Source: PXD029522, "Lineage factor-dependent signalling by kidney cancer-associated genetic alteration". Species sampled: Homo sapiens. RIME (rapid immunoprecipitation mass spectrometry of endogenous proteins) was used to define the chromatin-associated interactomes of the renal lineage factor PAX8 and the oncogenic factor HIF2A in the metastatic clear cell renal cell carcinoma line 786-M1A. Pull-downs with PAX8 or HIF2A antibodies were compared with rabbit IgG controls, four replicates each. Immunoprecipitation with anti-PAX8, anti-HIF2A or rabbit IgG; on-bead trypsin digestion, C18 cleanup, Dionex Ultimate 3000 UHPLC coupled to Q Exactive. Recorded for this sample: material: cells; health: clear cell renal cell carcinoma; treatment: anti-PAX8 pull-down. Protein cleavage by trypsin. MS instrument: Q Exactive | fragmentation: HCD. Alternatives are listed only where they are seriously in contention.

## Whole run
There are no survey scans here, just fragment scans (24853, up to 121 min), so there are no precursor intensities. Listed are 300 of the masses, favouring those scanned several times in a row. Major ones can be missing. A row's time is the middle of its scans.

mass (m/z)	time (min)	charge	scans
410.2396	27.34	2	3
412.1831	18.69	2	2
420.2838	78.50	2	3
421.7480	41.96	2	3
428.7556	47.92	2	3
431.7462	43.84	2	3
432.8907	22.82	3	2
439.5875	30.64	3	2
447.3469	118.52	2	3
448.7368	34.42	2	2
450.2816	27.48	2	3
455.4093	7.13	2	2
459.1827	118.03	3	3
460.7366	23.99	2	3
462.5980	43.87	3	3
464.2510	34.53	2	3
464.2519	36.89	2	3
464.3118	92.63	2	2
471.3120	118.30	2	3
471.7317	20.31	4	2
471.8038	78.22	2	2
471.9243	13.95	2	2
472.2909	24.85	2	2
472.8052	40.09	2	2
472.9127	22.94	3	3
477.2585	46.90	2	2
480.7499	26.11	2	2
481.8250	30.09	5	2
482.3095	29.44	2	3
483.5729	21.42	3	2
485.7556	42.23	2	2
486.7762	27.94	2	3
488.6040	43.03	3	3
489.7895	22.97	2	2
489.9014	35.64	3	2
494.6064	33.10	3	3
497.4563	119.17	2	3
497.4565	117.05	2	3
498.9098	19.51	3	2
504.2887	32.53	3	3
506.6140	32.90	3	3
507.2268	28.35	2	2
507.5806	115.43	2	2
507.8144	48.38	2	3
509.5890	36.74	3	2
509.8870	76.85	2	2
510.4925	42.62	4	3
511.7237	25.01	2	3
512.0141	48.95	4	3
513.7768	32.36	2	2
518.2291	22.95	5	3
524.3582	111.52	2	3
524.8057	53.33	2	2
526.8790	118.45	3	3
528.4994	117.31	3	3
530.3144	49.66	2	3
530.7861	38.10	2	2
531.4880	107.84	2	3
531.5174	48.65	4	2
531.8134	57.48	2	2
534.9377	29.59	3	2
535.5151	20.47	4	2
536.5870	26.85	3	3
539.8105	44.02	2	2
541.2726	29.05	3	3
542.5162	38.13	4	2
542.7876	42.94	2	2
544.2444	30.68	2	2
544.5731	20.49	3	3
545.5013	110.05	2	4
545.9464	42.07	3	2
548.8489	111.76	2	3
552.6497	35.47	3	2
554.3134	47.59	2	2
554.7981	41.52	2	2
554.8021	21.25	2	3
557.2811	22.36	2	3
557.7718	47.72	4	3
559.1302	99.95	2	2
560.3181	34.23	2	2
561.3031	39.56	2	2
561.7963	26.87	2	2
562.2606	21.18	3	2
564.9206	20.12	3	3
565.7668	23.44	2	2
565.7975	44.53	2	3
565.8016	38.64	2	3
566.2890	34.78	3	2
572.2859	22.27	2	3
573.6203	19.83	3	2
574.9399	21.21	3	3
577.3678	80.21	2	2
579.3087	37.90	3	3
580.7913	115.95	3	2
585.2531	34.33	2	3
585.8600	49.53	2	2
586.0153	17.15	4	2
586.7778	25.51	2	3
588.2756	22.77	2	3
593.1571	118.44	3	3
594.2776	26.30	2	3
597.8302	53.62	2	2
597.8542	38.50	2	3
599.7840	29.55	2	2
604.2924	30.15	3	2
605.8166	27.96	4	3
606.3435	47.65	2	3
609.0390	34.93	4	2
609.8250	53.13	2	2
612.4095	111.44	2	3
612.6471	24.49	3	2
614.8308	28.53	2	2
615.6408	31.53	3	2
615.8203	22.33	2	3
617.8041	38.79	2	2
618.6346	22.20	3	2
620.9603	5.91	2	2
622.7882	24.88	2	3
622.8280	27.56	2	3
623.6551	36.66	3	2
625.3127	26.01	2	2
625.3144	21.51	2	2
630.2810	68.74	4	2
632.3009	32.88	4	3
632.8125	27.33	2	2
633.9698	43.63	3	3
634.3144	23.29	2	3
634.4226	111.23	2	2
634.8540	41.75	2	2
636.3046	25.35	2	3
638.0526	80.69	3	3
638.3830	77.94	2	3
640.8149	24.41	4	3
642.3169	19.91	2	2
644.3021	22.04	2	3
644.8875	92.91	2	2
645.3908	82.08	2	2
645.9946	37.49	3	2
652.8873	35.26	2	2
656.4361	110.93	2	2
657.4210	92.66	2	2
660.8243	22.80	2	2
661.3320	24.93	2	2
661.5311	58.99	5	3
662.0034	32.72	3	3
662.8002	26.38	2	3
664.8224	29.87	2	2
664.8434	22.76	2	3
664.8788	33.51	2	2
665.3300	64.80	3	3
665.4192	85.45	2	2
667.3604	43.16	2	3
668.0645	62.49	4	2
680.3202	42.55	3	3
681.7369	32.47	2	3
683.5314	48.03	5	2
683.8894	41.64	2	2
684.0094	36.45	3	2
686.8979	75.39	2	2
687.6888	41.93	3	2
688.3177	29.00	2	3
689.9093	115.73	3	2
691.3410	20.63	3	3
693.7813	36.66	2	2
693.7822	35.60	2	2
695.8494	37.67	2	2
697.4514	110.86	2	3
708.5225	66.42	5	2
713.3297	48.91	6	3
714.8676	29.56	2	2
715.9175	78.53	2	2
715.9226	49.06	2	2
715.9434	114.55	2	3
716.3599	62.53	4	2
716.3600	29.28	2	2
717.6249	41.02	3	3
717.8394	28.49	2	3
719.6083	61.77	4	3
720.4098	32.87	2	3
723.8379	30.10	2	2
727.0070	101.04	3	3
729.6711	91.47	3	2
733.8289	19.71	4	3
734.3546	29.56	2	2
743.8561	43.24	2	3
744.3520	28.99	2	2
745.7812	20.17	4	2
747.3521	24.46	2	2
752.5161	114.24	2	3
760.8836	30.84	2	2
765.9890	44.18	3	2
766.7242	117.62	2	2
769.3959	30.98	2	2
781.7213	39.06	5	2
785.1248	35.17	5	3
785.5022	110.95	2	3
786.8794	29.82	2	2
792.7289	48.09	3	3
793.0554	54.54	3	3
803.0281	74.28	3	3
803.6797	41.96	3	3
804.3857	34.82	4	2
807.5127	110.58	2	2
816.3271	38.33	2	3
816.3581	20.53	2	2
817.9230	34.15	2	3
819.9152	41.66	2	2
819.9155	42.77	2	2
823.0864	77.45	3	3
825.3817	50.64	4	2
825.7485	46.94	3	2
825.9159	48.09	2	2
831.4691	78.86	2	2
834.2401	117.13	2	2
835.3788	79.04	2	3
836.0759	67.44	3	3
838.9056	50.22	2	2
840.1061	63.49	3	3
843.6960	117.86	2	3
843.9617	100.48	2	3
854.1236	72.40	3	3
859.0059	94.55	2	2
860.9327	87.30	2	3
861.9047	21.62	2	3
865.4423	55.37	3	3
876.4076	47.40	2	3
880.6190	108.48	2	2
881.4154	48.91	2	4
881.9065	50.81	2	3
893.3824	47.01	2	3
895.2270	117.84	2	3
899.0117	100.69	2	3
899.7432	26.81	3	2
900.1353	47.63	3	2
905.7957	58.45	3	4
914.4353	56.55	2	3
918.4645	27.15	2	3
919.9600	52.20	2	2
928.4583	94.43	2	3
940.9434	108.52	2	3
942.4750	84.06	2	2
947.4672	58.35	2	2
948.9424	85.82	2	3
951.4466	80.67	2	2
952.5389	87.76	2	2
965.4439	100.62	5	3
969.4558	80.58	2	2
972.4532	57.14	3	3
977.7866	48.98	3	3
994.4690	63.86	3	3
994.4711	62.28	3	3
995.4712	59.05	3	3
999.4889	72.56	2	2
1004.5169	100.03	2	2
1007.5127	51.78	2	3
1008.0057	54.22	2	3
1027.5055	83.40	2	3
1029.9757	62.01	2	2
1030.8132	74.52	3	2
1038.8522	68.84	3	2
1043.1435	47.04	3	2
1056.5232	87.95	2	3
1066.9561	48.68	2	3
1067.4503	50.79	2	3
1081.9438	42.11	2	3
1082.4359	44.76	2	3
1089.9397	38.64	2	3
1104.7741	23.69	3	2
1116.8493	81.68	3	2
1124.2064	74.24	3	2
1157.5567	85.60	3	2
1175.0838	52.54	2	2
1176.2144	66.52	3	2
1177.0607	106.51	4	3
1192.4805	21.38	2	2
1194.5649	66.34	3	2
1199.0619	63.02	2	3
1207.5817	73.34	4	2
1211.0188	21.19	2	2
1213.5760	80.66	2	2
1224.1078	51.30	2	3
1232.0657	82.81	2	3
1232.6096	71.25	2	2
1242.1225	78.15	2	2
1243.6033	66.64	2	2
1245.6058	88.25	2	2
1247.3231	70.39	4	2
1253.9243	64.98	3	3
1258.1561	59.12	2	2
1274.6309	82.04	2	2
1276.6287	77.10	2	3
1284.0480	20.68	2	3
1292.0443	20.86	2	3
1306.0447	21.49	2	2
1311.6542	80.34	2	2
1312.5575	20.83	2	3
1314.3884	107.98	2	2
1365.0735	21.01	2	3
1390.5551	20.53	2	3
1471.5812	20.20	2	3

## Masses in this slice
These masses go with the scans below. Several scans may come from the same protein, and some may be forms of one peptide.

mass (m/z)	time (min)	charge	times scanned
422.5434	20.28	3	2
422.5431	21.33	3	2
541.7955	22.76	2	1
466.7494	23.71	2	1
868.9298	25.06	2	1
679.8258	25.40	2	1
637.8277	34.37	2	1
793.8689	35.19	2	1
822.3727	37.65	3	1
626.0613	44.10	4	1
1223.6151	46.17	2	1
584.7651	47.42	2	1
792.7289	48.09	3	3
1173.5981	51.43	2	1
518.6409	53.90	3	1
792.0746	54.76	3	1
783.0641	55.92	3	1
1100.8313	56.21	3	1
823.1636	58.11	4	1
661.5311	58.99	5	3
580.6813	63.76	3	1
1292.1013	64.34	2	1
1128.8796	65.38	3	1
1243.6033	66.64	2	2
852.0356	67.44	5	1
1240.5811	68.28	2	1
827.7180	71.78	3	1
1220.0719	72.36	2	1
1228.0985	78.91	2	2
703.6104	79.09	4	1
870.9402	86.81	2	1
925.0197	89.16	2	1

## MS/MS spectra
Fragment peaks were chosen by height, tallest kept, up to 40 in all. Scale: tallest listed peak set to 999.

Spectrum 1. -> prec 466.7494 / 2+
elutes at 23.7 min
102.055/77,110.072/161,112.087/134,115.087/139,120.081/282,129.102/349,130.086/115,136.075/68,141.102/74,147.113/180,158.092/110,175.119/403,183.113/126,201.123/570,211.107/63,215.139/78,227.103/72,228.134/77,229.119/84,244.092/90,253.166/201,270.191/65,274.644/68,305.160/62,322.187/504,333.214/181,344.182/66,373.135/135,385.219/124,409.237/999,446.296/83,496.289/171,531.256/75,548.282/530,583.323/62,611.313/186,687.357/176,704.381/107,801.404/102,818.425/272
Peptide call: DIRPEFR 0.99
Source protein: Nuclear factor 1 X-type (NFIX, Q14938)
Annotated peaks: 175.119 (y1); 322.187 (y2); 548.282 (y4); 274.644 (y4++); 704.381 (y5); 409.237 (y6++); 229.119 (b2); 385.219 (b3); 611.313 (b5); 158.092 (y1-NH3); 305.160 (y2-NH3); 531.256 (y4-NH3); 687.357 (y5-NH3); 344.182 (y5-NH3++); 211.107 (b2-H2O); 201.123 (a2); 583.323 (a5); 227.103 (int PE); 270.191 (int IR); 496.289 (int IRPE); 102.055 (E immonium); 112.087 (R-NH3 immonium); 120.081 (F immonium)

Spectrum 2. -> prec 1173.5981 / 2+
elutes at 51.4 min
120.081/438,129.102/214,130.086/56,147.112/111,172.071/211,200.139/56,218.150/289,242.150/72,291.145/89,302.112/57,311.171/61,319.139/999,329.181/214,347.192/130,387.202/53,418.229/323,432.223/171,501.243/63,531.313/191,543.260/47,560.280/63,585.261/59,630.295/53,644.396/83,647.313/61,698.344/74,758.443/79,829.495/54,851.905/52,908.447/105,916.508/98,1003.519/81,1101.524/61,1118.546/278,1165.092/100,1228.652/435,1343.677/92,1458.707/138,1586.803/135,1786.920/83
Peptide call: NGFIQSLKDDPSQSANLLAEAK 0.99
Source protein: Immunoglobulin G-binding protein A (spa, P38507, Staphylococcus aureus), a common contaminant
Annotated peaks: 147.112 (y1); 218.150 (y2); 347.192 (y3); 418.229 (y4); 531.313 (y5); 644.396 (y6); 758.443 (y7); 916.508 (y9); 1228.652 (y12); 1343.677 (y13); 1458.707 (y14); 1586.803 (y15); 1786.920 (y17); 172.071 (b2); 319.139 (b3); 432.223 (b4); 560.280 (b5); 647.313 (b6); 1003.519 (b9); 1118.546 (b10); 851.905 (b16++); 908.447 (b17++); 129.102 (y1-H2O); 130.086 (y1-NH3); 200.139 (y2-H2O); 329.181 (y3-H2O); 302.112 (b3-NH3); 543.260 (b5-NH3); 1101.524 (b10-NH3); 291.145 (a3); 1165.092 (precursor-NH3++); 242.150 (int IQ); 585.261 (int PSQSAN); 120.081 (F immonium)

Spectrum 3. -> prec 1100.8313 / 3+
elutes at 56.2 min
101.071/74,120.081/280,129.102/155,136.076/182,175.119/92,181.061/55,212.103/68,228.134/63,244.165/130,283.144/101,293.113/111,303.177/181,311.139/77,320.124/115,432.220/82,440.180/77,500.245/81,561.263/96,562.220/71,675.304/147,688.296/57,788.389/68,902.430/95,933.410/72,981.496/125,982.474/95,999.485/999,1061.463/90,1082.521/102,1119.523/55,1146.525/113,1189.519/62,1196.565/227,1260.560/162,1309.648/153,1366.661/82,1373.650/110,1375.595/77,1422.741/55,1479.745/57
Peptide call: ADNNFNKEQQN[+0.9840]AFYEILNM[+15.9949]PNLNEEQR 0.95
Source protein: Immunoglobulin G-binding protein A (spa, P38507, Staphylococcus aureus), a common contaminant
Annotated peaks: 175.119 (y1); 303.177 (y2); 432.220 (y3); 561.263 (y4); 675.304 (y5); 788.389 (y6); 902.430 (y7); 999.485 (y8); 500.245 (y8++); 1146.525 (y9); 1260.560 (y10); 1373.650 (y11); 562.220 (b5); 933.410 (b8); 1061.463 (b9); 1189.519 (b10); 1375.595 (b12); 688.296 (b12++); 1082.521 (y9-CH4SO); 1196.565 (y10-CH4SO); 1309.648 (y11-CH4SO); 1422.741 (y12-CH4SO); 212.103 (int PN); 228.134 (int LN); 283.144 (int FY-CO); 293.113 (int YE); 311.139 (int FY); 440.180 (int FYE); 101.071 (Q immonium); 120.081 (F immonium); 136.076 (Y immonium)

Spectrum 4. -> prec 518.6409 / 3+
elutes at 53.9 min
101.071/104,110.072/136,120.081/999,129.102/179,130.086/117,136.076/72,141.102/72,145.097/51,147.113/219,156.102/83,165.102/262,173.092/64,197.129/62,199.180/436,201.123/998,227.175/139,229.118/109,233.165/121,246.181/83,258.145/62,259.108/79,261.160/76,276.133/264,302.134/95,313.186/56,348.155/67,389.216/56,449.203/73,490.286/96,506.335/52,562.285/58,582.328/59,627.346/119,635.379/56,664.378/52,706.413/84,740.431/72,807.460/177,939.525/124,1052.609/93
Peptide call: LLFQLAQLHTLEK 0.99
Source protein: MAU2 chromatid cohesion factor homolog (MAU2, Q9Y6X3)
Annotated peaks: 147.113 (y1); 490.286 (y4); 627.346 (y5); 740.431 (y6); 939.525 (y8); 1052.609 (y9); 664.378 (y11++); 227.175 (b2); 129.102 (y1-H2O); 130.086 (y1-NH3); 258.145 (y2-H2O); 582.328 (y10-NH3++); 199.180 (a2); 233.165 (int LF-CO); 261.160 (int LF); 276.133 (int FQ); 313.186 (int QLA); 389.216 (int LFQ); 101.071 (Q immonium); 110.072 (H immonium); 120.081 (F immonium)

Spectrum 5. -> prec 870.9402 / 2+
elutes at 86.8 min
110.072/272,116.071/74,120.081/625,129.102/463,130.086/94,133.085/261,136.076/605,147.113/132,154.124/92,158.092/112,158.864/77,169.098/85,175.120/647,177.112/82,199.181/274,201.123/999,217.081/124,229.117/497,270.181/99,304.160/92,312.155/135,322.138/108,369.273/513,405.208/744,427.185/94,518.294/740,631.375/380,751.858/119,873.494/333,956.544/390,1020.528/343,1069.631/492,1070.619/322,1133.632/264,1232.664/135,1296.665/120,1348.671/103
Peptide call: DLTDYLM[+15.9949]K[+114.0317]ILTER 0.90
Source protein: Actin, cytoplasmic 2 (ACTG1, P63261) (or a close relative)
Annotated peaks: 175.120 (y1); 304.160 (y2); 405.208 (y3); 518.294 (y4); 631.375 (y5); 873.494 (y6); 1020.528 (y7); 1133.632 (y8); 1296.665 (y9); 229.117 (b2); 158.092 (y1-NH3); 312.155 (b3-H2O); 427.185 (b4-H2O); 201.123 (a2); 217.081 (int TD); 136.076 (Y immonium)

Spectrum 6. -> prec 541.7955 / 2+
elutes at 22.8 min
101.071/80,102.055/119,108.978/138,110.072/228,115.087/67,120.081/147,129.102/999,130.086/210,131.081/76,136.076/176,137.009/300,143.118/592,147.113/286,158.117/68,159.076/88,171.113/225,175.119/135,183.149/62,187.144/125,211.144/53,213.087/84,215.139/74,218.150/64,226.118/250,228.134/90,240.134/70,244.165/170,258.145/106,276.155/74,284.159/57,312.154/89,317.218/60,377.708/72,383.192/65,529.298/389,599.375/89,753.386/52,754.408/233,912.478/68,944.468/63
Peptide call: GIGTPQPDVAK 0.99
Source protein: Zinc fingers and homeoboxes protein 2 (ZHX2, Q9Y6X8)
Annotated peaks: 147.113 (y1); 218.150 (y2); 317.218 (y3); 529.298 (y5); 754.408 (y7); 377.708 (y7++); 912.478 (y9); 171.113 (b2); 228.134 (b3); 129.102 (y1-H2O); 130.086 (y1-NH3); 143.118 (a2); 312.154 (int PDV); 383.192 (int PDVA); 101.071 (Q immonium)

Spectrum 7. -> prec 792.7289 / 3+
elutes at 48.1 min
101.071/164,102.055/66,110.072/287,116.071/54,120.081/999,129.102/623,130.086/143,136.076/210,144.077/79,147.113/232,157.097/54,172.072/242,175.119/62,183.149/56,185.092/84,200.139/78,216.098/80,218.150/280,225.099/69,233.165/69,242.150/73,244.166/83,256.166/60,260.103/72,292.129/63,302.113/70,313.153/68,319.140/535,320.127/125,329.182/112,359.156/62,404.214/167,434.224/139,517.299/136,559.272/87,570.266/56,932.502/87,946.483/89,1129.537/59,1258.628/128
Peptide call: NGFIQSLKDDPSQS[+27.9949]TNVLGEAK 0.25; alternatively NGFIQSLKDDPSQST[+27.9949]NVLGEAK 0.10
Source protein: Immunoglobulin G-binding protein A (spa, P38507, Staphylococcus aureus), a common contaminant, if the peptide is right
Annotated peaks, taking the likeliest candidate: 147.113 (y1); 218.150 (y2); 404.214 (y4); 517.299 (y5); 946.483 (y9); 1258.628 (y12); 172.072 (b2); 319.140 (b3); 129.102 (y1-H2O); 130.086 (y1-NH3); 200.139 (y2-H2O); 329.182 (y3-H2O); 302.113 (b3-NH3); 144.077 (a2); 157.097 (int PS-CO); 185.092 (int PS); 216.098 (int QS); 242.150 (int IQ); 313.153 (int PSQ); 359.156 (int KDD); 101.071 (Q immonium); 102.055 (E immonium); 120.081 (F immonium)

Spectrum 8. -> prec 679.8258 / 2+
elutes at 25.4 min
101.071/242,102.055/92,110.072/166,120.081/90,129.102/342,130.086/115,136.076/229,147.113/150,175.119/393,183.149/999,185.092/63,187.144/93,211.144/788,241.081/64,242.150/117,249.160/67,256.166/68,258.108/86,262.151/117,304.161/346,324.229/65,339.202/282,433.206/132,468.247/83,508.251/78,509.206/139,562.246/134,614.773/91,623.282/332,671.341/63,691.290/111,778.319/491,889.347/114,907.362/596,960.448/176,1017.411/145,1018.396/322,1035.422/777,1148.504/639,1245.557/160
Peptide call: LPLQESEEEER 0.99
Source protein: Nuclear autoantigen Sp-100 (SP100, P23497)
Annotated peaks: 175.119 (y1); 304.161 (y2); 433.206 (y3); 562.246 (y4); 691.290 (y5); 778.319 (y6); 907.362 (y7); 1035.422 (y8); 1148.504 (y9); 1245.557 (y10); 623.282 (y10++); 211.144 (b2); 324.229 (b3); 889.347 (y7-H2O); 1017.411 (y8-H2O); 1018.396 (y8-NH3); 509.206 (y8-H2O++); 614.773 (y10-NH3++); 183.149 (a2); 242.150 (int LQ); 258.108 (int QE); 339.202 (int PLQ); 468.247 (int PLQE); 101.071 (Q immonium); 102.055 (E immonium)

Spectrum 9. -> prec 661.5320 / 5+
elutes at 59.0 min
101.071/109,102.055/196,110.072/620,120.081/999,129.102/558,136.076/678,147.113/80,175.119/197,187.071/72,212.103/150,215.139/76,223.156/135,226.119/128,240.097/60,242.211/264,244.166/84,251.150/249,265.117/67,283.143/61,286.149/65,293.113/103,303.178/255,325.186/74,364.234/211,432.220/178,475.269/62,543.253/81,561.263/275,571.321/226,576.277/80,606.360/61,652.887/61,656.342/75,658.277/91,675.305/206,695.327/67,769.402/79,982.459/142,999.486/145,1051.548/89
Peptide call: ADNKFNKEQQNAFYEILHLPNLNEEQR as its M+1 isotope 0.50; alternatively ADNKFNKEQQN[+0.9840]AFYEILHLPNLNEEQR 0.15; alternatively ADNKFN[+0.9840]KEQQNAFYEILHLPNLNEEQR 0.10
Source protein: Immunoglobulin G-binding protein A (spa, P38507, Staphylococcus aureus), a common contaminant, if the peptide is right
Annotated peaks, taking the likeliest candidate: 175.119 (y1); 303.178 (y2); 432.220 (y3); 561.263 (y4); 675.305 (y5); 999.486 (y8); 187.071 (b2); 576.277 (b5); 286.149 (y2-NH3); 543.253 (y4-H2O); 658.277 (y5-NH3); 982.459 (y8-NH3); 212.103 (int PN); 223.156 (int LH-CO); 251.150 (int LH); 265.117 (int YE-CO); 293.113 (int YE); 325.186 (int LPN); 364.234 (int ILH); 101.071 (Q immonium); 102.055 (E immonium); 110.072 (H immonium); 120.081 (F immonium); 136.076 (Y immonium)

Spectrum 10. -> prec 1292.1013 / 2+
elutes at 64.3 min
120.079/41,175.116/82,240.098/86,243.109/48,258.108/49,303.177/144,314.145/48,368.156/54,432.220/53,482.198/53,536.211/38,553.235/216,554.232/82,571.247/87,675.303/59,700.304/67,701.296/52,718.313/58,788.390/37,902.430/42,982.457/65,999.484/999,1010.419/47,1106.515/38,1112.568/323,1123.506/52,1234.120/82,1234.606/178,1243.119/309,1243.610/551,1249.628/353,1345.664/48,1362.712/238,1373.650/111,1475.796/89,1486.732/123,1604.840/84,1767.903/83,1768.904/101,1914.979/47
Peptide call: KDQQSAFYEILNM[+15.9949]PNLNEEQR 0.99
Source protein: Immunoglobulin G-binding protein A (spa, P38507, Staphylococcus aureus), a common contaminant
Annotated peaks: 175.116 (y1); 303.177 (y2); 432.220 (y3); 675.303 (y5); 788.390 (y6); 902.430 (y7); 999.484 (y8); 1373.650 (y11); 1486.732 (y12); 1106.515 (y18++); 982.457 (y8-NH3); 120.079 (F immonium)

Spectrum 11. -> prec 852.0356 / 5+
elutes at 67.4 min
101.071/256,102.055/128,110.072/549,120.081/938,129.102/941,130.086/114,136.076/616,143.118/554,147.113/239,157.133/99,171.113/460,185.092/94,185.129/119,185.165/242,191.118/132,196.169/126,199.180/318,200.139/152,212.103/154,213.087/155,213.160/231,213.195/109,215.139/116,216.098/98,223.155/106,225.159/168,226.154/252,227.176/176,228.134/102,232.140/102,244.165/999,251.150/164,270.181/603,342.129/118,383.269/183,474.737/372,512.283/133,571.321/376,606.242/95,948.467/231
Peptide call: AVIGSTYMLTQDEVLWEKELPPGVEELLN[+0.9840]KGQDPLADR as its M+1 isotope 0.25; alternatively AVIGSTYMLTQDEVLWEKELPPGVEELLNKGQDPLADR as its M+2 isotope 0.15; alternatively AVIGSTYMLTQ[+0.9840]DEVLWEKELPPGVEELLNKGQDPLADR as its M+1 isotope 0.10; alternatively AVIGSTYMLTQDEVLWEKELPPGVEELLNKGQ[+0.9840]DPLADR as its M+1 isotope 0.05
Source protein: Major vault protein (MVP, Q14764), if the peptide is right
Annotated peaks, taking the likeliest candidate: 571.321 (y5); 171.113 (b2); 143.118 (a2); 101.071 (Q immonium); 102.055 (E immonium); 136.076 (Y immonium)

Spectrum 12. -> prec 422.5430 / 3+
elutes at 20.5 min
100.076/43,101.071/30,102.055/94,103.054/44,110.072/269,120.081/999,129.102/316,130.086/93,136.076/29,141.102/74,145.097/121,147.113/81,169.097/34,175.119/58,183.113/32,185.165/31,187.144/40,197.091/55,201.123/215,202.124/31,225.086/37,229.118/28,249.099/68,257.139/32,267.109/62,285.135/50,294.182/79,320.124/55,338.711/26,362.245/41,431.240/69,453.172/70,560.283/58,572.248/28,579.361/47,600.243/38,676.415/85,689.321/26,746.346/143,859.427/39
Peptide call: FGDESPLLTMR 0.45
Source protein: BTB/POZ domain-containing protein 7 (BTBD7, Q9P203), if the peptide is right
Annotated peaks: 175.119 (y1); 320.124 (b3); 746.346 (b7); 859.427 (b8); 102.055 (E immonium); 120.081 (F immonium)

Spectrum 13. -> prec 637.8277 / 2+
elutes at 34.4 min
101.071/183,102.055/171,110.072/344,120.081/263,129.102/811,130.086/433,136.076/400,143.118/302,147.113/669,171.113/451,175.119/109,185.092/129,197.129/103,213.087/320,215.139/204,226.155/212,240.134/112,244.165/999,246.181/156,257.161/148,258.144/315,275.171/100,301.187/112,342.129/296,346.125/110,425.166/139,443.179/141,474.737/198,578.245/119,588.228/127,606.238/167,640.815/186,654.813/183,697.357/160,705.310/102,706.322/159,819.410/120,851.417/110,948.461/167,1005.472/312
Peptide call: VAVGELTDEDVK 0.99
Source protein: DNA replication licensing factor MCM2 (MCM2, P49736)
Annotated peaks: 147.113 (y1); 246.181 (y2); 706.322 (y6); 819.410 (y7); 1005.472 (y9); 171.113 (b2); 129.102 (y1-H2O); 130.086 (y1-NH3); 143.118 (a2); 346.125 (int TDE); 102.055 (E immonium)

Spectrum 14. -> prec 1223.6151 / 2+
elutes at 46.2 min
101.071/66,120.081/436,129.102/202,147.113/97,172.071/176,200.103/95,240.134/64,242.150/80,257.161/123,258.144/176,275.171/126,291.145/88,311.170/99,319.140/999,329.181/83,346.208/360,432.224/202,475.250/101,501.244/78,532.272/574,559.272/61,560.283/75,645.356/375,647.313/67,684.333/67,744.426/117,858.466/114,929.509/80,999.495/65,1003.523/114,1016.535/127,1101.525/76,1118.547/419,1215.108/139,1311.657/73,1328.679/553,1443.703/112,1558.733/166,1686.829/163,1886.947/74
Peptide call: NGFIQSLKDDPSQSANVLGEAQK 0.99
Source protein: Immunoglobulin G-binding protein A (spa, P38507, Staphylococcus aureus), a common contaminant
Annotated peaks: 147.113 (y1); 275.171 (y2); 346.208 (y3); 475.250 (y4); 532.272 (y5); 645.356 (y6); 744.426 (y7); 858.466 (y8); 929.509 (y9); 1016.535 (y10); 1328.679 (y13); 1443.703 (y14); 1558.733 (y15); 1686.829 (y16); 1886.947 (y18); 172.071 (b2); 319.140 (b3); 432.224 (b4); 560.283 (b5); 647.313 (b6); 1003.523 (b9); 1118.547 (b10); 129.102 (y1-H2O); 257.161 (y2-H2O); 258.144 (y2-NH3); 329.181 (y3-NH3); 1311.657 (y13-NH3); 1101.525 (b10-NH3); 291.145 (a3); 1215.108 (precursor-NH3++); 200.103 (int AQ); 242.150 (int IQ); 101.071 (Q immonium); 120.081 (F immonium)

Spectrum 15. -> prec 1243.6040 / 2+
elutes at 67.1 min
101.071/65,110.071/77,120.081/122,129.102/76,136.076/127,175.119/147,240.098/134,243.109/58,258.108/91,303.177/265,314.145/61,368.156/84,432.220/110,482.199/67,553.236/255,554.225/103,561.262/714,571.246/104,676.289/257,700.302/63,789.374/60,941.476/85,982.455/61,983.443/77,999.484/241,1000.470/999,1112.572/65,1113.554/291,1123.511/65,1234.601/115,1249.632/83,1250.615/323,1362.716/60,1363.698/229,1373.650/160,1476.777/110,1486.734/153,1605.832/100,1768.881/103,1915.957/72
Peptide call: EQQNAFYEILHLPNLN[+0.9840]EEQR 0.99
Source protein: Immunoglobulin G-binding protein A (spa, P38507, Staphylococcus aureus), a common contaminant
Annotated peaks: 175.119 (y1); 303.177 (y2); 432.220 (y3); 561.262 (y4); 676.289 (y5); 789.374 (y6); 1000.470 (y8); 1113.554 (y9); 1250.615 (y10); 1363.698 (y11); 1476.777 (y12); 1605.832 (y13); 1768.881 (y14); 1915.957 (y15); 258.108 (b2); 571.246 (b5); 1123.511 (b9); 1373.650 (b11); 1486.734 (b12); 982.455 (y8-H2O); 983.443 (y8-NH3); 240.098 (b2-H2O); 368.156 (b3-H2O); 482.199 (b4-H2O); 553.236 (b5-H2O); 554.225 (b5-NH3); 700.302 (b6-H2O); 1234.601 (precursor-H2O++); 243.109 (int QN); 314.145 (int QNA); 101.071 (Q immonium); 110.071 (H immonium); 120.081 (F immonium); 136.076 (Y immonium)

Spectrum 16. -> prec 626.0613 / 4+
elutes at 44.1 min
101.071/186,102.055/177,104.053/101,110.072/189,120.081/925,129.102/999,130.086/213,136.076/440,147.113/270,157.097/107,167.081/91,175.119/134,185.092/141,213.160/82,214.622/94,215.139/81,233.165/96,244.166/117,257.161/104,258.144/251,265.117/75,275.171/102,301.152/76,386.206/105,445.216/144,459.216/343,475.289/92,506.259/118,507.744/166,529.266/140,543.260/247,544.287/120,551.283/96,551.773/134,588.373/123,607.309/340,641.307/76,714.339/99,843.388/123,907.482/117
Peptide call: RRDETMQPAKPSFLEYFEQK as its M+1 isotope 0.99
Source protein: Serine/threonine-protein kinase 4 (STK4, Q13043)
Annotated peaks: 147.113 (y1); 275.171 (y2); 551.283 (y4); 714.339 (y5); 843.388 (y6); 214.622 (b3++); 459.216 (b7++); 507.744 (b8++); 543.260 (b9++); 607.309 (b10++); 129.102 (y1-H2O); 130.086 (y1-NH3); 257.161 (y2-H2O); 258.144 (y2-NH3); 386.206 (y3-H2O); 157.097 (int PS-CO); 167.081 (int PS-H2O); 185.092 (int PS); 101.071 (Q immonium); 102.055 (E immonium); 104.053 (M immonium); 120.081 (F immonium); 136.076 (Y immonium)

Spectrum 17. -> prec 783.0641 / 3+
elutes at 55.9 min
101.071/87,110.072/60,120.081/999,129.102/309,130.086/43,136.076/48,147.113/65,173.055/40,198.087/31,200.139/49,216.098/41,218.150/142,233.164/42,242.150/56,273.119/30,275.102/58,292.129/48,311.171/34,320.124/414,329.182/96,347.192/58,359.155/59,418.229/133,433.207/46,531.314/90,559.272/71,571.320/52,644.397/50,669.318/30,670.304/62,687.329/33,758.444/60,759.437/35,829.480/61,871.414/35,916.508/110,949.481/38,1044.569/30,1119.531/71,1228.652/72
Against scan 2, this peptide measures about 0.99 Da heavier. Recurring here: that scan's y2, y3, y4, y5, y6, y7, y9 and y12. Shifted by that mass: that scan's b2 to 173.055, b3 to 320.124, b4 to 433.207, b10 to 1119.531.
Peptide call: N[+0.9840]GFIQSLKDDPSQSANLLAEAK 0.98
Source protein: Immunoglobulin G-binding protein A (spa, P38507, Staphylococcus aureus), a common contaminant
Annotated peaks: 147.113 (y1); 218.150 (y2); 347.192 (y3); 418.229 (y4); 531.314 (y5); 644.397 (y6); 758.444 (y7); 829.480 (y8); 916.508 (y9); 1044.569 (y10); 1228.652 (y12); 173.055 (b2); 320.124 (b3); 433.207 (b4); 1119.531 (b10); 129.102 (y1-H2O); 130.086 (y1-NH3); 200.139 (y2-H2O); 329.182 (y3-H2O); 949.481 (y18-NH3++); 292.129 (a3); 198.087 (int QS-H2O); 216.098 (int QS); 242.150 (int IQ); 273.119 (int SAN); 359.155 (int KDD); 101.071 (Q immonium); 120.081 (F immonium)

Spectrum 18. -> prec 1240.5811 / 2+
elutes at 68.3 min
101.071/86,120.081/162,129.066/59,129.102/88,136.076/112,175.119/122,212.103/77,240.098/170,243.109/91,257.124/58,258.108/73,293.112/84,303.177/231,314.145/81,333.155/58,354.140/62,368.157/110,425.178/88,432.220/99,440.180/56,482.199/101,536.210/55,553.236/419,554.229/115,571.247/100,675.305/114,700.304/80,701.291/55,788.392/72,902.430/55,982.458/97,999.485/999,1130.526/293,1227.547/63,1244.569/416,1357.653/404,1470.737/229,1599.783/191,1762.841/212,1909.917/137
Relative to scan 3, this peptide measures about 820.32 Da lighter. Recurring here: scan 3's y1, y2, y3, y5, y6, y7 and y8.
Peptide call: EQQNAFYEILNMPNLNEEQR 0.99
Source protein: Immunoglobulin G-binding protein A (spa, P38507, Staphylococcus aureus), a common contaminant
Annotated peaks: 175.119 (y1); 303.177 (y2); 432.220 (y3); 675.305 (y5); 788.392 (y6); 902.430 (y7); 999.485 (y8); 1130.526 (y9); 1244.569 (y10); 1357.653 (y11); 1470.737 (y12); 1599.783 (y13); 1762.841 (y14); 1909.917 (y15); 258.108 (b2); 571.247 (b5); 982.458 (y8-NH3); 1227.547 (y10-NH3); 240.098 (b2-H2O); 368.157 (b3-H2O); 482.199 (b4-H2O); 553.236 (b5-H2O); 700.304 (b6-H2O); 701.291 (b6-NH3); 212.103 (int PN); 243.109 (int QN); 257.124 (int QQ); 293.112 (int YE); 314.145 (int QNA); 333.155 (int NAF); 440.180 (int FYE); 101.071 (Q immonium); 120.081 (F immonium); 136.076 (Y immonium)

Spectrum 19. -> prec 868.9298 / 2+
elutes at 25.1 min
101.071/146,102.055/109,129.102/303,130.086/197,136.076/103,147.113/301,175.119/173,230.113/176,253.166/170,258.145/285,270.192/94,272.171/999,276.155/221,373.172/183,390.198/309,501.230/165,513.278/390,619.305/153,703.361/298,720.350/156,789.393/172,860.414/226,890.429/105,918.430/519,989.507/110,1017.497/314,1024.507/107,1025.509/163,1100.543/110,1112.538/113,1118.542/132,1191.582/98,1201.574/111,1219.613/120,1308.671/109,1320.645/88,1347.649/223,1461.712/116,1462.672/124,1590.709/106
Peptide call: LRQDFEEVTTQNEK 0.99
Source protein: E3 ubiquitin-protein ligase BRE1A (RNF20, Q5VTR2)
Annotated peaks: 147.113 (y1); 276.155 (y2); 390.198 (y3); 619.305 (y5); 720.350 (y6); 270.192 (b2); 513.278 (b4); 789.393 (b6); 918.430 (b7); 1017.497 (b8); 1118.542 (b9); 1347.649 (b11); 129.102 (y1-H2O); 130.086 (y1-NH3); 258.145 (y2-H2O); 373.172 (y3-NH3); 501.230 (y4-NH3); 253.166 (b2-NH3); 1100.543 (b9-H2O); 1201.574 (b10-H2O); 989.507 (a8); 860.414 (precursor-NH3++); 230.113 (int TQ); 101.071 (Q immonium); 102.055 (E immonium)

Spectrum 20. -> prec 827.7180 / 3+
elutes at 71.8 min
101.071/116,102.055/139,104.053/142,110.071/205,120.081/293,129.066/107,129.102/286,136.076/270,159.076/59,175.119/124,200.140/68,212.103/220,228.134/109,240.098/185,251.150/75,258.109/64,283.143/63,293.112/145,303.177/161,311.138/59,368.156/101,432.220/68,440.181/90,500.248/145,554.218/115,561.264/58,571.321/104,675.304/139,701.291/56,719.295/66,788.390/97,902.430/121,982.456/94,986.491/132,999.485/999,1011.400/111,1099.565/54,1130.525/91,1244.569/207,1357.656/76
Against scan 18, the neutral mass is about 0.98 Da heavier. The peaks in common include that scan's y3, y5, y6, y7, y8, y9, y10 and y11.
Peptide call: EQQN[+0.9840]AFYEILNMPNLNEEQR 0.95
Source protein: Immunoglobulin G-binding protein A (spa, P38507, Staphylococcus aureus), a common contaminant
Annotated peaks: 175.119 (y1); 303.177 (y2); 432.220 (y3); 561.264 (y4); 675.304 (y5); 788.390 (y6); 902.430 (y7); 999.485 (y8); 500.248 (y8++); 1130.525 (y9); 1244.569 (y10); 1357.656 (y11); 258.109 (b2); 719.295 (b6); 1011.400 (b8); 982.456 (y8-NH3); 240.098 (b2-H2O); 368.156 (b3-H2O); 554.218 (b5-H2O); 701.291 (b6-H2O); 102.055 (a1); 200.140 (int LN-CO); 212.103 (int PN); 228.134 (int LN); 283.143 (int FY-CO); 293.112 (int YE); 311.138 (int FY); 440.181 (int FYE); 101.071 (Q immonium); 104.053 (M immonium); 120.081 (F immonium); 136.076 (Y immonium)

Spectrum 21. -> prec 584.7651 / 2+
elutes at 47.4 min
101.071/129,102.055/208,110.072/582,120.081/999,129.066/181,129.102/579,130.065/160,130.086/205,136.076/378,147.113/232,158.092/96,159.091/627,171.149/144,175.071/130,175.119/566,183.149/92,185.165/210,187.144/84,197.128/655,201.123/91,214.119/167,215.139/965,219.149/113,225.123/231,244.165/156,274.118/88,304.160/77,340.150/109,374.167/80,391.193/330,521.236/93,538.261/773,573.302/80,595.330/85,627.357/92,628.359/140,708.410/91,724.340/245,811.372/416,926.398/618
Peptide call: EIDSWFSER 0.99
Source protein: Zinc fingers and homeoboxes protein 2 (ZHX2, Q9Y6X8) (or a close relative)
Annotated peaks: 175.119 (y1); 304.160 (y2); 391.193 (y3); 538.261 (y4); 724.340 (y5); 811.372 (y6); 926.398 (y7); 158.092 (y1-NH3); 374.167 (y3-NH3); 521.236 (y4-NH3); 225.123 (b2-H2O); 340.150 (b3-H2O); 102.055 (a1); 215.139 (a2); 274.118 (int SW); 120.081 (F immonium); 159.091 (W immonium)

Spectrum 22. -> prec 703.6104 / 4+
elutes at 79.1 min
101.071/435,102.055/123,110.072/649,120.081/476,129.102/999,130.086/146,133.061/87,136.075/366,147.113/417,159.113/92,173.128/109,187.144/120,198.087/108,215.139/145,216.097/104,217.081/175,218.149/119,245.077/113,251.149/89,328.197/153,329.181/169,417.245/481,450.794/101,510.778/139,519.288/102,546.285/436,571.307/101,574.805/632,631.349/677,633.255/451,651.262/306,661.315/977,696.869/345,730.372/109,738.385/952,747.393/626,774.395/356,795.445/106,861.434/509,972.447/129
Peptide call: KQDIGDILHQIMTITDQSLDEAQAK 0.99
Source protein: Pre-B-cell leukemia transcription factor 3 (PBX3, P40426)
Annotated peaks: 147.113 (y1); 218.149 (y2); 417.245 (y4); 546.285 (y5); 661.315 (y6); 774.395 (y7); 861.434 (y8); 510.778 (b9++); 574.805 (b10++); 631.349 (b11++); 696.869 (b12++); 747.393 (b13++); 129.102 (y1-H2O); 130.086 (y1-NH3); 328.197 (y3-H2O); 329.181 (y3-NH3); 120.081 (b2-H2O++); 738.385 (b13-H2O++); 187.144 (int TI-CO); 198.087 (int QS-H2O); 215.139 (int TI); 216.097 (int QS); 217.081 (int TD); 245.077 (int DE); 251.149 (int LH); 101.071 (Q immonium); 102.055 (E immonium); 110.072 (H immonium)

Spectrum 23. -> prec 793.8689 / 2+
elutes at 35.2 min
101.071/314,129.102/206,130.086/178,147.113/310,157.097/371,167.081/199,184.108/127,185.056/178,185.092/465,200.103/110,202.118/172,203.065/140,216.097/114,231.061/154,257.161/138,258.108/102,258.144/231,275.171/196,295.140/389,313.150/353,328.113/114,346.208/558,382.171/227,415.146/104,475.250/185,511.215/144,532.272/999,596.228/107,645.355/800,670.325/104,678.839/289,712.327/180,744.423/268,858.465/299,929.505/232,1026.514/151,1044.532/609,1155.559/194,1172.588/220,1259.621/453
Relative to scan 14, this peptide measures about 859.49 Da lighter. Recurring here: scan 14's y2, y3, y4, y5, y6, y7, y8 and y9.
Peptide call: DDPSQS[+27.9949]ANVLGEAQK 0.90
Source protein: Immunoglobulin G-binding protein A (spa, P38507, Staphylococcus aureus), a common contaminant
Annotated peaks: 147.113 (y1); 275.171 (y2); 346.208 (y3); 475.250 (y4); 532.272 (y5); 645.355 (y6); 744.423 (y7); 858.465 (y8); 929.505 (y9); 1044.532 (y10); 1172.588 (y11); 1259.621 (y12); 678.839 (y13++); 231.061 (b2); 328.113 (b3); 415.146 (b4); 129.102 (y1-H2O); 130.086 (y1-NH3); 257.161 (y2-H2O); 258.144 (y2-NH3); 1026.514 (y10-H2O); 1155.559 (y11-NH3); 670.325 (y13-NH3++); 203.065 (a2); 157.097 (int PS-CO); 167.081 (int PS-H2O); 185.092 (int PS); 200.103 (int AQ); 216.097 (int SQ); 258.108 (int GEA); 295.140 (int PSQ-H2O); 313.150 (int PSQ); 101.071 (Q immonium)

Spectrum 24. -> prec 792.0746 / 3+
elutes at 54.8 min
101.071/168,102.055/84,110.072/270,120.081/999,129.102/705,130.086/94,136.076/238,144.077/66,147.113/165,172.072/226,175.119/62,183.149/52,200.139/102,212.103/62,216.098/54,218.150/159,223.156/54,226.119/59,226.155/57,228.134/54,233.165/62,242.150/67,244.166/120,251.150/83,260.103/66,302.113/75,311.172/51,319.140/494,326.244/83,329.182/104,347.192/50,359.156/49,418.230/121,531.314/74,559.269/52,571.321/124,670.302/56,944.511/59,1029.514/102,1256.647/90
Peptide call: NGFIQSLKDDPSQS[+27.9949]ANLLAEAK 0.35
Source protein: Immunoglobulin G-binding protein A (spa, P38507, Staphylococcus aureus), a common contaminant, if the peptide is right
Annotated peaks: 147.113 (y1); 218.150 (y2); 347.192 (y3); 418.230 (y4); 531.314 (y5); 944.511 (y9); 1256.647 (y12); 172.072 (b2); 319.140 (b3); 129.102 (y1-H2O); 130.086 (y1-NH3); 200.139 (y2-H2O); 329.182 (y3-H2O); 302.113 (b3-NH3); 144.077 (a2); 216.098 (int QS); 228.134 (int NL); 242.150 (int IQ); 359.156 (int KDD); 101.071 (Q immonium); 102.055 (E immonium); 120.081 (F immonium)

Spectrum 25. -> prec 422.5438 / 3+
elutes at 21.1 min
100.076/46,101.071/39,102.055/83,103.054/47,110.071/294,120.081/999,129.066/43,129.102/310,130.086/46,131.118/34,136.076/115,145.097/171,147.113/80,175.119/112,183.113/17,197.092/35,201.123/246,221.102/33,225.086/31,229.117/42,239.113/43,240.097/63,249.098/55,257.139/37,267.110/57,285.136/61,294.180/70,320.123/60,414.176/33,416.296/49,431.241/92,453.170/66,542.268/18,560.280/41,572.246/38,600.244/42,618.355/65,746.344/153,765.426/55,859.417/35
Peptide call: FGDESPLLTMR 0.55
Source protein: BTB/POZ domain-containing protein 7 (BTBD7, Q9P203), if the peptide is right
Annotated peaks: 175.119 (y1); 320.123 (b3); 746.344 (b7); 859.417 (b8); 102.055 (E immonium); 120.081 (F immonium)

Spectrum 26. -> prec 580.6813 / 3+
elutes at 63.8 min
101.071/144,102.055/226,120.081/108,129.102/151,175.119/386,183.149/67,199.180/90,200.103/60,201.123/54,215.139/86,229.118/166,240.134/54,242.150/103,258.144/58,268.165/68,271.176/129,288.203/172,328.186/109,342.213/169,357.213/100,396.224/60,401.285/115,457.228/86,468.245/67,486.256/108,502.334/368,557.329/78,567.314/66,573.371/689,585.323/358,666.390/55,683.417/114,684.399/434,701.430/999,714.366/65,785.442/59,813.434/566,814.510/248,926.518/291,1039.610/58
Peptide call: KEVEVVEIIQATIIR 0.99
Source protein: Major vault protein (MVP, Q14764)
Annotated peaks: 175.119 (y1); 288.203 (y2); 401.285 (y3); 502.334 (y4); 573.371 (y5); 701.430 (y6); 814.510 (y7); 258.144 (b2); 357.213 (b3); 486.256 (b4); 585.323 (b5); 684.399 (b6); 813.434 (b7); 926.518 (b8); 1039.610 (b9); 271.176 (y2-NH3); 683.417 (y6-H2O); 342.213 (y6-H2O++); 240.134 (b2-H2O); 468.245 (b4-H2O); 567.314 (b5-H2O); 557.329 (a5); 785.442 (a7); 200.103 (int QA); 201.123 (int EV-CO); 215.139 (int TI); 229.118 (int EV); 242.150 (int IQ); 328.186 (int VEV); 457.228 (int EVEV); 101.071 (Q immonium); 102.055 (E immonium)

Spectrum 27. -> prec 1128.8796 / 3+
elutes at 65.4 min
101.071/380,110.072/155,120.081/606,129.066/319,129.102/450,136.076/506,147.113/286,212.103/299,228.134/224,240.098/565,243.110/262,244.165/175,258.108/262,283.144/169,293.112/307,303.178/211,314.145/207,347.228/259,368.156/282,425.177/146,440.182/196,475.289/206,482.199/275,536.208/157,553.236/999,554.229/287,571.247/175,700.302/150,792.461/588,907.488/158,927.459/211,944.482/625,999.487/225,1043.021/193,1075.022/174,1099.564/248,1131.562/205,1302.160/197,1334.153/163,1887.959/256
Peptide call: EQQNAFYEILNM[+15.9949]PNLNEEQRN[+0.9840]GFIQSLK 0.85
Source protein: Immunoglobulin G-binding protein A (spa, P38507, Staphylococcus aureus), a common contaminant
Annotated peaks: 147.113 (y1); 347.228 (y3); 475.289 (y4); 792.461 (y7); 907.488 (y8); 1887.959 (y16); 944.482 (y16++); 1075.022 (y18++); 1131.562 (y19++); 1334.153 (y22++); 258.108 (b2); 571.247 (b5); 129.102 (y1-H2O); 1043.021 (y18-CH4SO++); 1099.564 (y19-CH4SO++); 1302.160 (y22-CH4SO++); 240.098 (b2-H2O); 368.156 (b3-H2O); 482.199 (b4-H2O); 553.236 (b5-H2O); 700.302 (b6-H2O); 212.103 (int PN); 228.134 (int LN); 243.110 (int QN); 293.112 (int YE); 314.145 (int QNA); 440.182 (int FYE); 101.071 (Q immonium); 120.081 (F immonium); 136.076 (Y immonium)

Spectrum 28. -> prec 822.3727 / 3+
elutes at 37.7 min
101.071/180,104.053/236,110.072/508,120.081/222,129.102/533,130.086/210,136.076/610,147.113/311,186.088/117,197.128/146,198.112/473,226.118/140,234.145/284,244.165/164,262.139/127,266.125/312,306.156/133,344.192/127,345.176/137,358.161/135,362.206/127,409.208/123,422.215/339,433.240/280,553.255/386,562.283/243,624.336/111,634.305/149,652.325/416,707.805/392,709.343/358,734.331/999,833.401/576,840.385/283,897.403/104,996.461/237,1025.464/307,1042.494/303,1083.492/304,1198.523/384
Peptide call: HQGVMVGMGQK[+114.0317]DSYVGDEAQSK 0.90
Source protein: Actin, cytoplasmic 2 (ACTG1, P63261) (or a close relative)
Annotated peaks: 147.113 (y1); 234.145 (y2); 362.206 (y3); 433.240 (y4); 562.283 (y5); 734.331 (y7); 833.401 (y8); 996.461 (y9); 1083.492 (y10); 1198.523 (y11); 266.125 (b2); 422.215 (b4); 553.255 (b5); 652.325 (b6); 709.343 (b7); 840.385 (b8); 897.403 (b9); 1025.464 (b10); 634.305 (b11++); 129.102 (y1-H2O); 130.086 (y1-NH3); 344.192 (y3-H2O); 345.176 (y3-NH3); 186.088 (int QG); 358.161 (int K[+114.0317]D); 101.071 (Q immonium); 104.053 (M immonium); 110.072 (H immonium); 136.076 (Y immonium)

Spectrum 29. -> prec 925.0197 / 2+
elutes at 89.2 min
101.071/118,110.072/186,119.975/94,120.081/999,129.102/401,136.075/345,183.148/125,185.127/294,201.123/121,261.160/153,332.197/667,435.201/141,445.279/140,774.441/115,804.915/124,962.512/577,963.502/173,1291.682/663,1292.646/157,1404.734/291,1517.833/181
Peptide call: ALFLLSK[+114.0317]GMLLLMER 0.90
Source protein: MAU2 chromatid cohesion factor homolog (MAU2, Q9Y6X3)
Annotated peaks: 435.201 (y3); 774.441 (y6); 962.512 (y8); 1291.682 (y10); 1404.734 (y11); 1517.833 (y12); 185.127 (b2); 332.197 (b3); 445.279 (b4); 201.123 (int LS); 261.160 (int LF); 120.081 (F immonium)

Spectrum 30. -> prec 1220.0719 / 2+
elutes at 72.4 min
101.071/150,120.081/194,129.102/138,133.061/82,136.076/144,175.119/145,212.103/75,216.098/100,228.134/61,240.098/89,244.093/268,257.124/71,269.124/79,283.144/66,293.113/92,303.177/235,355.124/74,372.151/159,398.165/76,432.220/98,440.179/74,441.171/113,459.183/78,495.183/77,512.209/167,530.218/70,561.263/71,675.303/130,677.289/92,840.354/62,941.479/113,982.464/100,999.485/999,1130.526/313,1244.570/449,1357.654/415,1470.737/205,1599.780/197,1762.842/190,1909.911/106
Against scan 10, this peptide measures about 144.06 Da lighter. Shared peaks include scan 10's y1, y2, y3, y5 and y8.
Peptide call: DQQSAFYEILNMPNLNEEQR 0.99
Source protein: Immunoglobulin G-binding protein A (spa, P38507, Staphylococcus aureus), a common contaminant
Annotated peaks: 175.119 (y1); 303.177 (y2); 432.220 (y3); 561.263 (y4); 675.303 (y5); 999.485 (y8); 1130.526 (y9); 1244.570 (y10); 1357.654 (y11); 1470.737 (y12); 1599.780 (y13); 1762.842 (y14); 1909.911 (y15); 244.093 (b2); 372.151 (b3); 459.183 (b4); 530.218 (b5); 677.289 (b6); 840.354 (b7); 982.464 (y8-NH3); 355.124 (b3-NH3); 441.171 (b4-H2O); 512.209 (b5-H2O); 216.098 (a2); 212.103 (int PN); 228.134 (int LN); 257.124 (int QQ); 293.113 (int YE); 440.179 (int FYE); 101.071 (Q immonium); 120.081 (F immonium); 136.076 (Y immonium)

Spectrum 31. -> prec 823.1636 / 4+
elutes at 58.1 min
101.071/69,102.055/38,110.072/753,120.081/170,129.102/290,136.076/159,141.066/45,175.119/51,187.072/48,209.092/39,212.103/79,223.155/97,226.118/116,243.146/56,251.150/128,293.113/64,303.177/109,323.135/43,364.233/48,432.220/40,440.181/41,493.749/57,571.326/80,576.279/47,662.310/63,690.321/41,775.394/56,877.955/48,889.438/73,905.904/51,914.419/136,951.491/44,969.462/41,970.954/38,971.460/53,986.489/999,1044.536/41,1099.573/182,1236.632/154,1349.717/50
Peptide call: ADNKFNKEQQNAFYEILHLPNLTEEQR 0.99
Source protein: Immunoglobulin G-binding protein A (spa, P38507, Staphylococcus aureus), a common contaminant
Annotated peaks: 175.119 (y1); 303.177 (y2); 432.220 (y3); 662.310 (y5); 775.394 (y6); 889.438 (y7); 986.489 (y8); 493.749 (y8++); 1099.573 (y9); 1236.632 (y10); 1349.717 (y11); 877.955 (y14++); 951.491 (y15++); 187.072 (b2); 576.279 (b5); 690.321 (b6); 914.419 (b15++); 970.954 (b16++); 969.462 (y8-NH3); 905.904 (b15-NH3++); 212.103 (int PN); 223.155 (int LH-CO); 243.146 (int NK); 251.150 (int LH); 293.113 (int YE); 364.233 (int ILH); 440.181 (int FYE); 101.071 (Q immonium); 102.055 (E immonium); 110.072 (H immonium); 120.081 (F immonium); 136.076 (Y immonium); 971.460 (b16++ isotope)

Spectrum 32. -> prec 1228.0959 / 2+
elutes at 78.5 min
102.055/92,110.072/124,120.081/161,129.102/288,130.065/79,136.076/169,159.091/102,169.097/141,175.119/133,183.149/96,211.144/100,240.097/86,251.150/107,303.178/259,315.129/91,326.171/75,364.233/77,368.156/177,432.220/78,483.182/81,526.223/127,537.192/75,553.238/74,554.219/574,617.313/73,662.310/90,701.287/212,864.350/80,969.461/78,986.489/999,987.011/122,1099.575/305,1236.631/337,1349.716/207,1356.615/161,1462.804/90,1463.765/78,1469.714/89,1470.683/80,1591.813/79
Relative to scan 31, the neutral mass is about 834.45 Da lighter. Recurring here: that scan's y1, y2, y3, y5, y8, y9, y10 and y11.
Peptide call: EQQN[-17.0265]AFYEILHLPNLTEEQR 0.70
Source protein: Immunoglobulin G-binding protein A (spa, P38507, Staphylococcus aureus), a common contaminant, if the peptide is right
Annotated peaks: 175.119 (y1); 303.178 (y2); 432.220 (y3); 662.310 (y5); 986.489 (y8); 1099.575 (y9); 1236.631 (y10); 1349.716 (y11); 1462.804 (y12); 987.011 (y16++); 483.182 (b4); 554.219 (b5); 701.287 (b6); 864.350 (b7); 1356.615 (b11); 1469.714 (b12); 969.461 (y8-NH3); 240.097 (b2-H2O); 368.156 (b3-H2O); 537.192 (b5-NH3); 102.055 (a1); 526.223 (a5); 183.149 (int LP-CO); 211.144 (int LP); 251.150 (int LH); 364.233 (int ILH); 110.072 (H immonium); 120.081 (F immonium); 136.076 (Y immonium)

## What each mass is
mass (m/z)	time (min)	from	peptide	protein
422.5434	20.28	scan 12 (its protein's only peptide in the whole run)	FGDESPLLTMR (only a guess)	BTBD7, if the peptide is right (rests on one peptide)
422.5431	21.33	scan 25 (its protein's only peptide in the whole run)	FGDESPLLTMR (uncertain)	BTBD7, if the peptide is right (rests on one peptide)
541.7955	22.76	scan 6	GIGTPQPDVAK	ZHX2
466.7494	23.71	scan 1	DIRPEFR	NFIX
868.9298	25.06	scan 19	LRQDFEEVTTQNEK	RNF20
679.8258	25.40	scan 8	LPLQESEEEER	SP100
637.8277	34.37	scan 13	VAVGELTDEDVK	MCM2
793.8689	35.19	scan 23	DDPSQS[+27.9949]ANVLGEAQK	spa of Staphylococcus aureus, a contaminant
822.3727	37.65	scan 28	HQGVMVGMGQK[+114.0317]DSYVGDEAQSK	ACTG1 (or a close relative)
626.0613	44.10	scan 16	RRDETMQPAKPSFLEYFEQK as its M+1 isotope	STK4
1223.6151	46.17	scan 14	NGFIQSLKDDPSQSANVLGEAQK	spa of Staphylococcus aureus, a contaminant
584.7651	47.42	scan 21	EIDSWFSER	ZHX2 (or a close relative)
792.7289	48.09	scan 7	NGFIQSLKDDPSQS[+27.9949]TNVLGEAK (only a guess)	spa of Staphylococcus aureus, a contaminant, if the peptide is right
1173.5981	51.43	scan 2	NGFIQSLKDDPSQSANLLAEAK	spa of Staphylococcus aureus, a contaminant
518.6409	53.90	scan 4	LLFQLAQLHTLEK	MAU2
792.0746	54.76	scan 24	NGFIQSLKDDPSQS[+27.9949]ANLLAEAK (only a guess)	spa of Staphylococcus aureus, a contaminant, if the peptide is right
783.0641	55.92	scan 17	N[+0.9840]GFIQSLKDDPSQSANLLAEAK	spa of Staphylococcus aureus, a contaminant
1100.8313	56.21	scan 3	ADNNFNKEQQN[+0.9840]AFYEILNM[+15.9949]PNLNEEQR	spa of Staphylococcus aureus, a contaminant
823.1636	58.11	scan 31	ADNKFNKEQQNAFYEILHLPNLTEEQR	spa of Staphylococcus aureus, a contaminant
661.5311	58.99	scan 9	ADNKFNKEQQNAFYEILHLPNLNEEQR as its M+1 isotope (uncertain)	spa of Staphylococcus aureus, a contaminant, if the peptide is right
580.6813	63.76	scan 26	KEVEVVEIIQATIIR	MVP
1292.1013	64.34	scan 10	KDQQSAFYEILNM[+15.9949]PNLNEEQR	spa of Staphylococcus aureus, a contaminant
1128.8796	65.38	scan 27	EQQNAFYEILNM[+15.9949]PNLNEEQRN[+0.9840]GFIQSLK	spa of Staphylococcus aureus, a contaminant
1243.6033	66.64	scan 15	EQQNAFYEILHLPNLN[+0.9840]EEQR	spa of Staphylococcus aureus, a contaminant
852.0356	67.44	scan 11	AVIGSTYMLTQDEVLWEKELPPGVEELLN[+0.9840]KGQDPLADR as its M+1 isotope (only a guess)	MVP, if the peptide is right
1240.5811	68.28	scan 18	EQQNAFYEILNMPNLNEEQR	spa of Staphylococcus aureus, a contaminant
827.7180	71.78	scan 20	EQQN[+0.9840]AFYEILNMPNLNEEQR	spa of Staphylococcus aureus, a contaminant
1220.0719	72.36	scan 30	DQQSAFYEILNMPNLNEEQR	spa of Staphylococcus aureus, a contaminant
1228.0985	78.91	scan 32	EQQN[-17.0265]AFYEILHLPNLTEEQR (uncertain)	spa of Staphylococcus aureus, a contaminant, if the peptide is right
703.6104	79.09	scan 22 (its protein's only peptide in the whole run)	KQDIGDILHQIMTITDQSLDEAQAK	PBX3 (rests on one peptide)
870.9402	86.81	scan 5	DLTDYLM[+15.9949]K[+114.0317]ILTER	ACTG1 (or a close relative)
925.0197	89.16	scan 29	ALFLLSK[+114.0317]GMLLLMER	MAU2

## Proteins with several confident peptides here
- Scans 2, 3, 10, 14, 15, 17, 18, 20, 23, 27, 30 and 31: 10 peptides of Immunoglobulin G-binding protein A (spa, P38507, Staphylococcus aureus), a common contaminant. These scans cover residues 62-84, 102-122, 154-202, 219-238 and 270-296 of its 508 residues. Scans 7, 9, 24 and 32 may belong here too.
- Scans 4 and 29: 2 peptides of MAU2 chromatid cohesion factor homolog (MAU2, Q9Y6X3). These scans cover residues 147-159 and 185-199 of its 613 residues.
- Scans 5 and 28: 2 peptides of Actin, cytoplasmic 2 (ACTG1, P63261). These scans cover residues 40-61 and 184-196 of its 375 residues. Each could also come from a close relative.
- Scans 6 and 21: 2 peptides of Zinc fingers and homeoboxes protein 2 (ZHX2, Q9Y6X8). These scans cover residues 34-44 and 572-580 of its 837 residues. 1 of the peptides could also come from a close relative.